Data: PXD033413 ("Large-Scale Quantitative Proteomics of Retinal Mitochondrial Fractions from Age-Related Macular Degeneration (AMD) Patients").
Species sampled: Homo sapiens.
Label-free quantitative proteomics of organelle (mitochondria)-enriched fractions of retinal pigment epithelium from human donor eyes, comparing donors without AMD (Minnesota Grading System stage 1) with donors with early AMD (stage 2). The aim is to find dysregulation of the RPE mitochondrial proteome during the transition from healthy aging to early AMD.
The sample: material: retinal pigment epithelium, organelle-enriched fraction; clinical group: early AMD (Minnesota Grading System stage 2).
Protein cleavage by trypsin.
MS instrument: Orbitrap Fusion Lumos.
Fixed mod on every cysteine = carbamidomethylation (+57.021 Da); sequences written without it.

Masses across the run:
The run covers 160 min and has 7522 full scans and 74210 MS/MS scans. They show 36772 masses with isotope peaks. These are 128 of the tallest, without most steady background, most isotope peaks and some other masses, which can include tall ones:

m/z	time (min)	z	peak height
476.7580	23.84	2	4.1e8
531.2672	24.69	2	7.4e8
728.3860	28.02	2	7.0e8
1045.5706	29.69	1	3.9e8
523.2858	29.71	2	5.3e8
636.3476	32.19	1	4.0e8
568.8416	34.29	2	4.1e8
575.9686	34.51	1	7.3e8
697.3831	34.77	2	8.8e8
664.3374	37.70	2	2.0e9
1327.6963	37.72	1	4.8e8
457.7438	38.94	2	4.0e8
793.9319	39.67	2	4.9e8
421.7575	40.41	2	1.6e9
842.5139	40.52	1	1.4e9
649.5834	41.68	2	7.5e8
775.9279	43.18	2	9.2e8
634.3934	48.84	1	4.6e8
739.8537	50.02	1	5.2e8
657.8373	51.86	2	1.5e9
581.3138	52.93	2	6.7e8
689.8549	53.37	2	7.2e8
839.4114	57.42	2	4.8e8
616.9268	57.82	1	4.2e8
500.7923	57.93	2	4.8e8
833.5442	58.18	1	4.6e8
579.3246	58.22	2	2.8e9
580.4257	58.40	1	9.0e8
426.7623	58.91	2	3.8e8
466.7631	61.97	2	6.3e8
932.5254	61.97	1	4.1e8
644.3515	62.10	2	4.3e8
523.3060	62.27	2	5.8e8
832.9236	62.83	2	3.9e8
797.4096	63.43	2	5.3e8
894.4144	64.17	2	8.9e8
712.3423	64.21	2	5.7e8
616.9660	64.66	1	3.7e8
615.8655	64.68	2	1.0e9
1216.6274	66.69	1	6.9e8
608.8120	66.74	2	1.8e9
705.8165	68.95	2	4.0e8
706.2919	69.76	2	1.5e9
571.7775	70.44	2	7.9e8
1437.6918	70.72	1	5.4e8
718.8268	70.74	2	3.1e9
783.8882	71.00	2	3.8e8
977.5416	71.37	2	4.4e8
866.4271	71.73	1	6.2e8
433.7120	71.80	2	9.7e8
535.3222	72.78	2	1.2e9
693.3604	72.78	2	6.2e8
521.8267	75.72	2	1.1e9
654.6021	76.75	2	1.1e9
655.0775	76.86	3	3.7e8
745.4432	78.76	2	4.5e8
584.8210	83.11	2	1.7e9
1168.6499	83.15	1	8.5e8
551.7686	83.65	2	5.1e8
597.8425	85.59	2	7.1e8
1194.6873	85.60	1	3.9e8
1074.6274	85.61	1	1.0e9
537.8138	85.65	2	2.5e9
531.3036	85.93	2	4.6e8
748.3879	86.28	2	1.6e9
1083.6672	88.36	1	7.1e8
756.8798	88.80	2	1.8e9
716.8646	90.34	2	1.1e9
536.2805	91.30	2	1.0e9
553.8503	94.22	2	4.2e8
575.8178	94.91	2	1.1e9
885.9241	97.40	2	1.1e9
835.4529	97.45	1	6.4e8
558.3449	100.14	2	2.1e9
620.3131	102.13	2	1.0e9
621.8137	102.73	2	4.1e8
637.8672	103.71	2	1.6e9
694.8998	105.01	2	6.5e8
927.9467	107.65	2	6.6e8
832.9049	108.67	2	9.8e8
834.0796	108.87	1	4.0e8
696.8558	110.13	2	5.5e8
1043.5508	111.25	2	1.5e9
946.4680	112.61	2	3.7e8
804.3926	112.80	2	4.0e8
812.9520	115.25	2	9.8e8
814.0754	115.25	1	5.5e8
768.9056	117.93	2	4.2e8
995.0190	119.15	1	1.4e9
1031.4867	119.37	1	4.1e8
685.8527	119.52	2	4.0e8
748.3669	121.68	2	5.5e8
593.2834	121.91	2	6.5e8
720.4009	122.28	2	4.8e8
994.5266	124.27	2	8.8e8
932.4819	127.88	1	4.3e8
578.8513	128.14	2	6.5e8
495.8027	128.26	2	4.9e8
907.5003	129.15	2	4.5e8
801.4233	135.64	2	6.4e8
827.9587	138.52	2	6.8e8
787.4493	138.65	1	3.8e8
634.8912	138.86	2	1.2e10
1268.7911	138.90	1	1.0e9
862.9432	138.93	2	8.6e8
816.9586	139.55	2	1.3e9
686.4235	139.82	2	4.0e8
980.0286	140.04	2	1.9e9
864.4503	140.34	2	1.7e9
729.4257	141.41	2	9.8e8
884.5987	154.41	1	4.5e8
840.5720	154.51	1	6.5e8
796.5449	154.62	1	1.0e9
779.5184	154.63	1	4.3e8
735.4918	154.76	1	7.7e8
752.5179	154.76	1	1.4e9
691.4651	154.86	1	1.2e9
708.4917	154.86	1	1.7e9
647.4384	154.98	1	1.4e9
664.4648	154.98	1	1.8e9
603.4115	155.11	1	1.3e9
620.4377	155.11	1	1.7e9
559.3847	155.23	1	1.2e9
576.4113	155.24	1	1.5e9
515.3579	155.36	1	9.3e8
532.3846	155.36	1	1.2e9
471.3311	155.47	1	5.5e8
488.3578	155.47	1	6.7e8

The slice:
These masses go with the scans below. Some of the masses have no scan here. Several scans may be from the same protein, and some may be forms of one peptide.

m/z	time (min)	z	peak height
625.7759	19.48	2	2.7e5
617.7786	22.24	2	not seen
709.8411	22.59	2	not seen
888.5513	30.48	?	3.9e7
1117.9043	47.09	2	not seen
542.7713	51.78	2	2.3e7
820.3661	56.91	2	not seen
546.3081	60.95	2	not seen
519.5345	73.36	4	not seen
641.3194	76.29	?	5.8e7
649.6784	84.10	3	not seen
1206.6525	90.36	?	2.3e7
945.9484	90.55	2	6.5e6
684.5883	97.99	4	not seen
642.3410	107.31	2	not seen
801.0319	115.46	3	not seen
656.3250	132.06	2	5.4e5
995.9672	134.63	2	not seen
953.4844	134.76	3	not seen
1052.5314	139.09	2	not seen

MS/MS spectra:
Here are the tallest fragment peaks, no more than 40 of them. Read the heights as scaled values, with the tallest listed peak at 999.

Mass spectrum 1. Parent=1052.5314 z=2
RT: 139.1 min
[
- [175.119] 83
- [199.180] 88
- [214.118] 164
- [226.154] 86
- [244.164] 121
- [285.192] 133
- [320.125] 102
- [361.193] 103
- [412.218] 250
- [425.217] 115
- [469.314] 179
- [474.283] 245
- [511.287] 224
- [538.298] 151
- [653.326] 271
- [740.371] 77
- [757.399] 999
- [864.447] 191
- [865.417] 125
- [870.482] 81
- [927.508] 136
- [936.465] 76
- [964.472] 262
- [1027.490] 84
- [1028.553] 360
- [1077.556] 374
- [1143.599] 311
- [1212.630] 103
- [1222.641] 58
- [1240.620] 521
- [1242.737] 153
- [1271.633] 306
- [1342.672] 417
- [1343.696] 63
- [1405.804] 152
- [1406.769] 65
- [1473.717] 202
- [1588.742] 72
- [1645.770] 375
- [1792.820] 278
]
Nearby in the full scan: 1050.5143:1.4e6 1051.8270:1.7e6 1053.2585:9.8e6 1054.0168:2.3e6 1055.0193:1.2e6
Annotated peaks: y8 864.45, b4 425.22, b5 +I 538.30, b6 +D 653.33, b9 +PDV 964.47, b10 +L 1077.56, b11 +Y 1240.62, y11-NH3 1222.64, a11 1212.63, int PSLN 412.22, int PSLNV 511.29
ID: SLSHIDPDVLYPSLNVTSF
Confidence in the match: fairly high
Protein: Alpha-1,3/1,6-mannosyltransferase ALG2 (ALG2, Q9H553)

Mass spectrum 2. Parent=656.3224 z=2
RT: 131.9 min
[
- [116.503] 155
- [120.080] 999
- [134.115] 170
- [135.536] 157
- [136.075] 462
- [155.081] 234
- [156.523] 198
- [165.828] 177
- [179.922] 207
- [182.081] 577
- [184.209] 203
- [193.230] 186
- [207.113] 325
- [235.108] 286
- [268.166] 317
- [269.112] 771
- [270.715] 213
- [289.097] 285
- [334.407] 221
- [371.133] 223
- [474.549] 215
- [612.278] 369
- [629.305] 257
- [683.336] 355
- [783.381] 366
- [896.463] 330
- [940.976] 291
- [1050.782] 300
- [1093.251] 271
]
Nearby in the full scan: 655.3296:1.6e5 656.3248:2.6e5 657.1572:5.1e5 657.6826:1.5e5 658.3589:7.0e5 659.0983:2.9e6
Annotated peaks: y1 +Y 182.08, y2 +S 269.11, y6 683.34, b5 629.31, b7 +PG 783.38, b8 +L 896.46, b3-NH3 371.13, b5-NH3 612.28, int PG 155.08, int FS-CO 207.11, int FS 235.11, int LPG 268.17, int CQ 289.10, imm F 120.08, imm Y 136.08
ID: QVCQLPGLFSY
Confidence in the match: high
Protein: Mitochondrial carrier homolog 2 (MTCH2, Q9Y6C9)

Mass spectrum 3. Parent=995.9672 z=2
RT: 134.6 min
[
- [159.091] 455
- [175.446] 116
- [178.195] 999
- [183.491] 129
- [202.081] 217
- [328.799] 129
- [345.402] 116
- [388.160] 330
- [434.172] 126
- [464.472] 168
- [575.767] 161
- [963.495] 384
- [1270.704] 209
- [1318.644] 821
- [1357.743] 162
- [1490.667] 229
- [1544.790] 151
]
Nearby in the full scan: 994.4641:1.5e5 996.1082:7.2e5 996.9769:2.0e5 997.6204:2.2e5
Annotated peaks: y8 963.50, y11 +PEE 1318.64, y13 +GD 1490.67, b2 +SN 202.08, b3 +W 388.16, imm W 159.09
ID: SNWLGDPEEPLTGFSWR
Confidence in the match: fairly high
Protein: Atlastin-3 (ATL3, Q6DD88)

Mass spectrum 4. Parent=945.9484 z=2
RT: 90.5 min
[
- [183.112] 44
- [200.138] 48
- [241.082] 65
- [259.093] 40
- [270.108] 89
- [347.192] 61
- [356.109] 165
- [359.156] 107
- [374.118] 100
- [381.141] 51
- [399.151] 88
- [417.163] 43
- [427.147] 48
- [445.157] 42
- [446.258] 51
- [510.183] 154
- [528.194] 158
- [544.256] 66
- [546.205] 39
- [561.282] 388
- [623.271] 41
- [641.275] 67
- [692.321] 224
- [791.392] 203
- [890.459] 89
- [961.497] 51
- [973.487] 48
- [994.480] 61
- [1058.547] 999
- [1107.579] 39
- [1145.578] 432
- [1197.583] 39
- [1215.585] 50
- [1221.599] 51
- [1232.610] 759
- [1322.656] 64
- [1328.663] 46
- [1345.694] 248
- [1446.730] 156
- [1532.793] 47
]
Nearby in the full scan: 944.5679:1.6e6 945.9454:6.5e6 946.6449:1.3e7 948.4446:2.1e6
Annotated peaks: y5 561.28, y6 +M 692.32, y7 +V 791.39, y8 +V 890.46, y9 +A 961.50, y10 +P 1058.55, y11 +S 1145.58, y12 +S 1232.61, y13 +L 1345.69, b2 +EE 259.09, b3 +D 374.12, b4 +A 445.16, b5 +T 546.21, y5-NH3 544.26, y12-NH3 1215.59, y13-NH3 1328.66, b2-H2O 241.08, b3-H2O 356.11, b4-H2O 427.15, b5-H2O 528.19, b6-H2O 641.28, a4 417.16
ID: EEDATLSSPAVVMPTMGR
Confidence in the match: high
Protein: Methylmalonate-semialdehyde/malonate-semialdehyde dehydrogenase [acylating], mitochondrial (ALDH6A1, Q02252)
Probable second peptide in the scan: KDDPLTNLNTAFDVAEK [z=2] - y3 347.19, b3 359.16, y4 446.26, y9 994.48, y12 1322.66, y14 1532.79

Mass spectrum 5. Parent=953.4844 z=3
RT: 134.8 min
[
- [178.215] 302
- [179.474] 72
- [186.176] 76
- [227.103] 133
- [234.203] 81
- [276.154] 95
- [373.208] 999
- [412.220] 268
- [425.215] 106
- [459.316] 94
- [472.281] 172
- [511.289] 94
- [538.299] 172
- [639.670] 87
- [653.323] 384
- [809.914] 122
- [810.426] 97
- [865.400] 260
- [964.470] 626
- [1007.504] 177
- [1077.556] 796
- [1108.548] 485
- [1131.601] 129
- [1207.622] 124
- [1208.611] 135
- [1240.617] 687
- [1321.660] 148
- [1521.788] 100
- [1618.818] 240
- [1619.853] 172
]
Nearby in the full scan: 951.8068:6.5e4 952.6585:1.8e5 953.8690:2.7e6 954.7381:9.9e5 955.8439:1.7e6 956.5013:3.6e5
Relative to scan 1, the neutral mass is about 754.38 Da heavier. The peaks in common include scan 1's b4, b5, b6, b9, b10 and b11. Shifted by that mass: scan 1's y8 to 1618.82 (y15 here).
Annotated peaks: y2 +EK 276.15, y3 +P 373.21, y4 +V 472.28, y9 1007.50, y10 +T 1108.55, y11 +V 1207.62, y12 +N 1321.66, y14 +SL 1521.79, y15 +P 1618.82, y15++ 809.91, b4 425.22, b5 +I 538.30, b6 +D 653.32, b8 +PD 865.40, b9 +V 964.47, b10 +L 1077.56, b11 +Y 1240.62, y22-H2O++ 1208.61, int PE 227.10, int PSLN 412.22, int PSLNV 511.29
ID: SLSHIDPDVLYPSLNVTSFDSVVPEK
Confidence in the match: high
Protein: Alpha-1,3/1,6-mannosyltransferase ALG2 (ALG2, Q9H553)

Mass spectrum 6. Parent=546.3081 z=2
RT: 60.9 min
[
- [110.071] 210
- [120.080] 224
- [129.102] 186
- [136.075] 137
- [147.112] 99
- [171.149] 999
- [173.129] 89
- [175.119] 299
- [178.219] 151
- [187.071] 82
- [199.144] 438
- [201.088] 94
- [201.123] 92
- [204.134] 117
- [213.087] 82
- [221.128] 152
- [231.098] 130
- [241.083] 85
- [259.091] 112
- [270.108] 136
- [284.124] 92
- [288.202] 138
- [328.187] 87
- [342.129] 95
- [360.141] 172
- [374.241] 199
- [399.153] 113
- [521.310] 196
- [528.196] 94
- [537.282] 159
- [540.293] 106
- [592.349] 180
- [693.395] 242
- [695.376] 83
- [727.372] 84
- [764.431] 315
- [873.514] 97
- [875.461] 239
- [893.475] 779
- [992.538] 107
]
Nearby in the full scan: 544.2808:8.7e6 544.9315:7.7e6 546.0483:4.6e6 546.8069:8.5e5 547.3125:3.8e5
Annotated peaks: y1 +K 147.11, y2 +G 204.13, y4 +GL 374.24, y5 +F 521.31, y6 +A 592.35, y7 +T 693.40, y8 +A 764.43, y9 +E 893.48, y10 +V 992.54, b2 +VV 199.14, b3 +E 328.19, y1-H2O 129.10, y9-H2O 875.46, a2 171.15, int EA 201.09, imm F 120.08
ID: VVEATAFGLGK
Confidence in the match: high
Protein: Macrophage colony-stimulating factor 1 receptor (CSF1R, P07333)

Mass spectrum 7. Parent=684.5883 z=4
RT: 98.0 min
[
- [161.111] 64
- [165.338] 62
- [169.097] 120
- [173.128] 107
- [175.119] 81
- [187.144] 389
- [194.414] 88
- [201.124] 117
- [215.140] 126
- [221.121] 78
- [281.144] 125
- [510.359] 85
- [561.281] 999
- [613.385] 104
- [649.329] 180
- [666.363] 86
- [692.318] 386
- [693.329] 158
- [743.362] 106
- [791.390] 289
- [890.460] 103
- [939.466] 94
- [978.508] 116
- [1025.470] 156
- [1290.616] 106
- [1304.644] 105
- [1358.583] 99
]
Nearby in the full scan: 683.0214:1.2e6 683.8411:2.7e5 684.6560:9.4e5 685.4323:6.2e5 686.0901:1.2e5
Compared with scan 4, this peptide measures about 844.44 Da heavier. The peaks in common include that scan's y5, y6, y7 and y8.
Annotated peaks: y1 +R 175.12, y5 561.28, y5++ 281.14, y6 +M 692.32, y7 +V 791.39, y8 +V 890.46, b2 +TI 215.14, b13-H2O++ 743.36, a2 187.14, int PA 169.10, int LS-CO 173.13, int LS 201.12
ID: TITSQWKEEDATLSSPAVVMPTMGR
Confidence in the match: fairly high
Protein: Methylmalonate-semialdehyde/malonate-semialdehyde dehydrogenase [acylating], mitochondrial (ALDH6A1, Q02252)

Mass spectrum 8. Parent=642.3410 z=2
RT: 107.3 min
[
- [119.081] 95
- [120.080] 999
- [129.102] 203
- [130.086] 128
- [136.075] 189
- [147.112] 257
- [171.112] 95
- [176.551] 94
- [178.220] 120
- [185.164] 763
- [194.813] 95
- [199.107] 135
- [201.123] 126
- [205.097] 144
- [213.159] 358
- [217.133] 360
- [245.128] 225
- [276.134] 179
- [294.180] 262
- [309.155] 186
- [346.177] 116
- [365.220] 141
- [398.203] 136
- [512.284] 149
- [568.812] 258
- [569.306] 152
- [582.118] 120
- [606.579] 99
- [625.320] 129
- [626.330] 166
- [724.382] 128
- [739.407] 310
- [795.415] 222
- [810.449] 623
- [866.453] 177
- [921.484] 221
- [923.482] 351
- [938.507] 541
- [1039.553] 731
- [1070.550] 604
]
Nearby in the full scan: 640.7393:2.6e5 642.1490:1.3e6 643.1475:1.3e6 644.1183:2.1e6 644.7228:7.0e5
Annotated peaks: y1 +K 147.11, y2 +F 294.18, y3 +A 365.22, y4 +F 512.28, y5 +N 626.33, y6 +L 739.41, y7 +A 810.45, y8 +Q 938.51, y9 +T 1039.55, y10++ +P 568.81, b2 +FP 245.13, b3 +T 346.18, y1-H2O 129.10, y1-NH3 130.09, y8-NH3 921.48, a2 217.13, int PT-CO 171.11, int PT 199.11, int PTQA 398.20, imm F 120.08
ID: FPTQALNFAFK
Confidence in the match: high
Protein: ADP/ATP translocase 2 (SLC25A5, P05141) (or a close relative)

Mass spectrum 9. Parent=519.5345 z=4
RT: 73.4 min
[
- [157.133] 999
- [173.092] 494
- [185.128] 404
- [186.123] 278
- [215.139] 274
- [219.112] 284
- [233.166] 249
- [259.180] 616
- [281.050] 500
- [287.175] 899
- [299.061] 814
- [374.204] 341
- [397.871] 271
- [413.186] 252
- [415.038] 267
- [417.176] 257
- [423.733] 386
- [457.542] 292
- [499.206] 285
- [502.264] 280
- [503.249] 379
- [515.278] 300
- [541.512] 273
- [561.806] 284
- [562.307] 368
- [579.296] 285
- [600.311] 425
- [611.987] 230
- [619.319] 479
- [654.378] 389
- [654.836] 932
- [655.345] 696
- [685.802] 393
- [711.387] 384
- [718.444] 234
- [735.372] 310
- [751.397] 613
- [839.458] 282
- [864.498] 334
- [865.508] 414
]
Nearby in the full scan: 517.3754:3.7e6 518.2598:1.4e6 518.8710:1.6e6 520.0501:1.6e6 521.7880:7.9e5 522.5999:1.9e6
Annotated peaks: y7++ 423.73, y9++ +YL 561.81, y10++ +D 619.32, y11++ +A 654.84, y12++ +I 711.39, y15+++ +FQH 611.99, b5 654.38, b3-H2O++ 186.12, b11-NH3++ 655.35, precursor-NH3++++ 515.28, y9++ isotope 562.31
ID: KLFQHIADYLPSYARPR
Confidence in the match: fairly high
Protein: Long-chain fatty acid transport protein 2 (SLC27A2, O14975)

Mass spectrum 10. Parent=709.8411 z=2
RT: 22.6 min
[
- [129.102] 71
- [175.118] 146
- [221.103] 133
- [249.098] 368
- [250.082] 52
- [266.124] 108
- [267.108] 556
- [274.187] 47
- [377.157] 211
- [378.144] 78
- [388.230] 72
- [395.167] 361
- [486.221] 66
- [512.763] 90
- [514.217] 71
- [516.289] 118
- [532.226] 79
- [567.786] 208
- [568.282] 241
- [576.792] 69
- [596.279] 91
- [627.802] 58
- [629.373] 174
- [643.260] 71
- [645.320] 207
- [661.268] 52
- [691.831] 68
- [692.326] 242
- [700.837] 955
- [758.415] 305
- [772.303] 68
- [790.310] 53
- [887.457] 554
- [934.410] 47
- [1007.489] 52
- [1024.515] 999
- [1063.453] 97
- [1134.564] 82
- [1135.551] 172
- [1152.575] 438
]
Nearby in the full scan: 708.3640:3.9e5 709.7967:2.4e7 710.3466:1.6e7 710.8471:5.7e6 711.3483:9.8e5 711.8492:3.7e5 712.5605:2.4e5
Annotated peaks: y1 +R 175.12, y2 +V 274.19, y3 +N 388.23, y4 +Q 516.29, y5 +I 629.37, y6 +E 758.42, y7 +E 887.46, y8 +H 1024.52, y8++ 512.76, y9 +Q 1152.58, y9++ 576.79, y10++ +H 645.32, b2 +EH 267.11, b3 +Q 395.17, b4 +H 532.23, b5 +E 661.27, b6 +E 790.31, y8-NH3 1007.49, y9-H2O 1134.56, y9-NH3 1135.55, y9-H2O++ 567.79, y9-NH3++ 568.28, b2-H2O 249.10, b3-H2O 377.16, b3-NH3 378.14, b4-H2O 514.22, b5-H2O 643.26, b6-H2O 772.30, precursor-H2O++ 700.84, int HQ 266.12
ID: EHQHEEIQNVR
Confidence in the match: high
Protein: Atlastin-3 (ATL3, Q6DD88)

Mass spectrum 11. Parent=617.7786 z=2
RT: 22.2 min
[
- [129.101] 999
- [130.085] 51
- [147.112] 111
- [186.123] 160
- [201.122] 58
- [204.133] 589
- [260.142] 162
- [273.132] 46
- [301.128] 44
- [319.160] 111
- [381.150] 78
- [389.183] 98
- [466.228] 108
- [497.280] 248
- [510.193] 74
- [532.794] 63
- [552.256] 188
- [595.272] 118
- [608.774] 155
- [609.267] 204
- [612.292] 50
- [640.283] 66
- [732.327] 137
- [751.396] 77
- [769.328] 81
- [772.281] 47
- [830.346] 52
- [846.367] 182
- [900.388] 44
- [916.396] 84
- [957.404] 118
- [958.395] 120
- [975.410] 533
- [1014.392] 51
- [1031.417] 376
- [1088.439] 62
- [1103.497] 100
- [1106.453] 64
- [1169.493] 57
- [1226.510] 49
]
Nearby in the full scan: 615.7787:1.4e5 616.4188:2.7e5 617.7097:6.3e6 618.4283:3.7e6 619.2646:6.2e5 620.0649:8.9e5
Annotated peaks: y1 +K 147.11, y2 +G 204.13, y3 +D 319.16, y4 +F 466.23, y5 +E 595.27, y6 +H 732.33, y7 +N 846.37, y8 +E 975.41, y9 +K 1103.50, y9++ 552.26, b2 +MK 260.14, b3 +E 389.18, b5 +NH 640.28, b6 +E 769.33, b7 +F 916.40, b8 +D 1031.42, b9 +G 1088.44, y1-H2O 129.10, y1-NH3 130.09, y2-H2O 186.12, y8-H2O 957.40, b8-NH3 1014.39, a5 612.29, precursor-H2O++ 608.77, precursor-NH3++ 609.27, int ENH 381.15, int ENHE 510.19
ID: MKENHEFDGK
Confidence in the match: high
Protein: Long-chain fatty acid transport protein 2 (SLC27A2, O14975)

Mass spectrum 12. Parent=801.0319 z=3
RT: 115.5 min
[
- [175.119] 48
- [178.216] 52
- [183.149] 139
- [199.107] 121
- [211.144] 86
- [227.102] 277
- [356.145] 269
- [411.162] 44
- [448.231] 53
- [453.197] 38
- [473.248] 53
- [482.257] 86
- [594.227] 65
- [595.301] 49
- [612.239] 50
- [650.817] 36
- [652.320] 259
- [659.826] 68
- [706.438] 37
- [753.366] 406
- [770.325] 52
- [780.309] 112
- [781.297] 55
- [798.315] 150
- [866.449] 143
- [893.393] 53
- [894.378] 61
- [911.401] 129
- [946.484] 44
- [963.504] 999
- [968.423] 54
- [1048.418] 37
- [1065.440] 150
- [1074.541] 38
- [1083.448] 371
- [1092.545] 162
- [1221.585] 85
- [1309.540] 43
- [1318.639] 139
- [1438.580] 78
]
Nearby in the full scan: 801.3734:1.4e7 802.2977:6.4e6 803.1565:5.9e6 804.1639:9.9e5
Compared with scan 3, the neutral mass is about 410.15 Da heavier. The peaks in common include that scan's y8 and y11. Moved by the same mass: that scan's b2 to 612.24 (b6 here), b3 to 798.32 (b7 here).
Annotated peaks: y1 +R 175.12, y3 +SW 448.23, y4 +F 595.30, y5 +G 652.32, y6 +T 753.37, y7 +L 866.45, y8 +P 963.50, y8++ 482.26, y9 +E 1092.55, y10 +E 1221.59, y11 +P 1318.64, y11++ 659.83, b4 411.16, b6 +SN 612.24, b7 +W 798.32, b8 +L 911.40, b9 +G 968.42, b10 +D 1083.45, b12 +PE 1309.54, b13 +E 1438.58, y8-NH3 946.48, y8-H2O++ 473.25, y9-H2O 1074.54, y11-H2O++ 650.82, b6-H2O 594.23, b7-H2O 780.31, b7-NH3 781.30, b8-H2O 893.39, b8-NH3 894.38, b10-H2O 1065.44, a7 770.33, int PL-CO 183.15, int PE-CO 199.11, int PL 211.14, int PE 227.10, int PEE 356.15, int PEEP 453.20
ID: ESGHSNWLGDPEEPLTGFSWR
Confidence in the match: high
Protein: Atlastin-3 (ATL3, Q6DD88)

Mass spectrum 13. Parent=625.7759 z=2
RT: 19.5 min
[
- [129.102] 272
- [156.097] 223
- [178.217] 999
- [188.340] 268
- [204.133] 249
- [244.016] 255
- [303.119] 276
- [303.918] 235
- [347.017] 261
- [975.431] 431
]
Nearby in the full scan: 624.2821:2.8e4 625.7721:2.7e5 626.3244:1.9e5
Annotated peaks: y2 +GK 204.13, y8 975.43, y1-H2O 129.10
ID: M[Oxidation]KENHEFDGK
Confidence in the match: low
Protein: Long-chain fatty acid transport protein 2 (SLC27A2, O14975), if the peptide is right

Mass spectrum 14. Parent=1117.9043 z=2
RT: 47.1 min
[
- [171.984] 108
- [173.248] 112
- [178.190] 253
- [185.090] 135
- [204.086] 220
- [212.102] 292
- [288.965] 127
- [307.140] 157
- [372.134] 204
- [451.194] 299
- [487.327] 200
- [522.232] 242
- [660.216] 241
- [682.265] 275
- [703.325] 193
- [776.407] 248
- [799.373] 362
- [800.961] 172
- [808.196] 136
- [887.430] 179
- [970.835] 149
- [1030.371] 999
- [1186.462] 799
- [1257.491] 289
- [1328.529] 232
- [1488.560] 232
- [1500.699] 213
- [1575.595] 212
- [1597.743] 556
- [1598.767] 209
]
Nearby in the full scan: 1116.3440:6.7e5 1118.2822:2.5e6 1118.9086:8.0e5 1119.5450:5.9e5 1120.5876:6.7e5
Annotated peaks: y2 +CK 307.14, y4 +GS 451.19, y5 +A 522.23, y6 +C 682.27, y9 +SCT 1030.37, y11 +GV 1186.46, y12 +A 1257.49, y13 +A 1328.53, y14 +C 1488.56, y15 +S 1575.60, b5 660.22, int PN 212.10, int PNC 372.13
ID: [Acetyl]-MDPNCSCAAGVSCTCAGSCK
Confidence in the match: high
Protein: Metallothionein-1F (MT1F, P04733)

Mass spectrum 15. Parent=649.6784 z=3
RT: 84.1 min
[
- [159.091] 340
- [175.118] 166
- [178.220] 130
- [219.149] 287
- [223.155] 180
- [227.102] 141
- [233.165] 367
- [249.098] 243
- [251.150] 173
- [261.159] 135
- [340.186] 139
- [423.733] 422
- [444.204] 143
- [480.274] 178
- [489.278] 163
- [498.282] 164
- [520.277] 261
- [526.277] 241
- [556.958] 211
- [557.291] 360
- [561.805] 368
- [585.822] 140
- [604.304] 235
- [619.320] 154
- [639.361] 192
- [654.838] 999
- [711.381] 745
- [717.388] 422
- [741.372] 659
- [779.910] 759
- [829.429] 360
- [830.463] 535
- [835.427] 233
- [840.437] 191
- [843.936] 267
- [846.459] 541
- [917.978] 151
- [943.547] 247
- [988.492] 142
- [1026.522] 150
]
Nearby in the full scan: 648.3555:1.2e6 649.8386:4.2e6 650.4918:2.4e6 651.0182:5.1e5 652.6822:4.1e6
Compared with scan 9, this peptide measures about 128.10 Da lighter. Recurring here: scan 9's y7++, y9++, y10++, y11++ and y12++. Moved by the same mass: that scan's b5 to 526.28 (b4 here).
Annotated peaks: y1 +R 175.12, y7 846.46, y7++ 423.73, y8++ +L 480.27, y9++ +Y 561.81, y10++ +D 619.32, y11++ +A 654.84, y12++ +I 711.38, y13++ +H 779.91, y13+++ 520.28, y14++ +Q 843.94, b2 +LF 261.16, b4 +QH 526.28, b5 +I 639.36, b8 +ADY 988.49, y7-NH3 829.43, y14-NH3++ 835.43, a2 233.17, a4 498.28, int HI-CO 223.16, int HI 251.15
ID: LFQHIADYLPSYARPR
Confidence in the match: high
Protein: Long-chain fatty acid transport protein 2 (SLC27A2, O14975)

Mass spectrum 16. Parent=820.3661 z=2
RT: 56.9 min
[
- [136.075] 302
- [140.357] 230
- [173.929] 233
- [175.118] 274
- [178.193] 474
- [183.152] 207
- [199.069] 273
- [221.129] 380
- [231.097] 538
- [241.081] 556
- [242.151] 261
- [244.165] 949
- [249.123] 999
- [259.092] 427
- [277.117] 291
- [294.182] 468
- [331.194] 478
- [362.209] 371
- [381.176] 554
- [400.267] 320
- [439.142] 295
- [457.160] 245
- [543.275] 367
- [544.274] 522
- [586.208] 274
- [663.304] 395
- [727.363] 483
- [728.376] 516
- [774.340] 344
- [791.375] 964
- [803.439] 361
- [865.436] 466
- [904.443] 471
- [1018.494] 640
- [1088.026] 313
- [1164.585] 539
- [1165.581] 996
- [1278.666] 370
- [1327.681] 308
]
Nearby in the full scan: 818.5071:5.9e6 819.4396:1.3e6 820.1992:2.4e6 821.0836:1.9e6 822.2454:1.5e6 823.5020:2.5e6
Annotated peaks: y2 +PK 244.17, y3 +S 331.19, y6 +NSM 663.30, y7 +Q 791.38, y8 +I 904.44, y9 +N 1018.49, y10 +F 1165.58, b2 +EE 259.09, y7-NH3 774.34, b2-H2O 241.08, b4-H2O 457.16, a2 231.10, int IQ 242.15
ID: EEESFNIQNSMSPK
Confidence in the match: high
Protein: Chondroitin sulfate proteoglycan 5 (CSPG5, O95196)

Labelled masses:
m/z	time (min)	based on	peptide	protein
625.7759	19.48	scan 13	M[Oxidation]KENHEFDGK (uncertain)	SLC27A2, if the peptide is right
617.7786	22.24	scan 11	MKENHEFDGK	SLC27A2
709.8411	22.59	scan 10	EHQHEEIQNVR	ATL3
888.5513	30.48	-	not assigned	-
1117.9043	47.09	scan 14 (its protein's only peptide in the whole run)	[Acetyl]-MDPNCSCAAGVSCTCAGSCK	MT1F (rests on one peptide)
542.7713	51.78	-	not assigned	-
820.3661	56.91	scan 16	EEESFNIQNSMSPK	CSPG5
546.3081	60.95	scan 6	VVEATAFGLGK	CSF1R
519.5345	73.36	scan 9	KLFQHIADYLPSYARPR	SLC27A2
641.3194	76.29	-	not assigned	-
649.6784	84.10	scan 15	LFQHIADYLPSYARPR	SLC27A2
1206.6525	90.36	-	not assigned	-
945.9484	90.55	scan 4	EEDATLSSPAVVMPTMGR	ALDH6A1
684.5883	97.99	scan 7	TITSQWKEEDATLSSPAVVMPTMGR	ALDH6A1
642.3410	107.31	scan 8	FPTQALNFAFK	SLC25A5 (or a close relative)
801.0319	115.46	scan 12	ESGHSNWLGDPEEPLTGFSWR	ATL3
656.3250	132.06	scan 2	QVCQLPGLFSY	MTCH2
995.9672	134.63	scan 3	SNWLGDPEEPLTGFSWR	ATL3
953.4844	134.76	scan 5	SLSHIDPDVLYPSLNVTSFDSVVPEK	ALG2
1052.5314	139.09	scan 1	SLSHIDPDVLYPSLNVTSF	ALG2

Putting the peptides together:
- Scans 1 and 5: 2 peptides of Alpha-1,3/1,6-mannosyltransferase ALG2 (ALG2, Q9H553). These scans cover residues 190-215 of its 416 residues.
- Scans 3, 10 and 12: 3 peptides of Atlastin-3 (ATL3, Q6DD88). These scans cover residues 89-109 and 240-250 of its 541 residues.
- Scans 4 and 7: 2 peptides of Methylmalonate-semialdehyde/malonate-semialdehyde dehydrogenase [acylating], mitochondrial (ALDH6A1, Q02252). These scans cover residues 511-535 of its 535 residues.
- Scans 9, 11 and 15: 3 peptides of Long-chain fatty acid transport protein 2 (SLC27A2, O14975). These scans cover residues 531-557 of its 620 residues. Scan 13 may belong here too.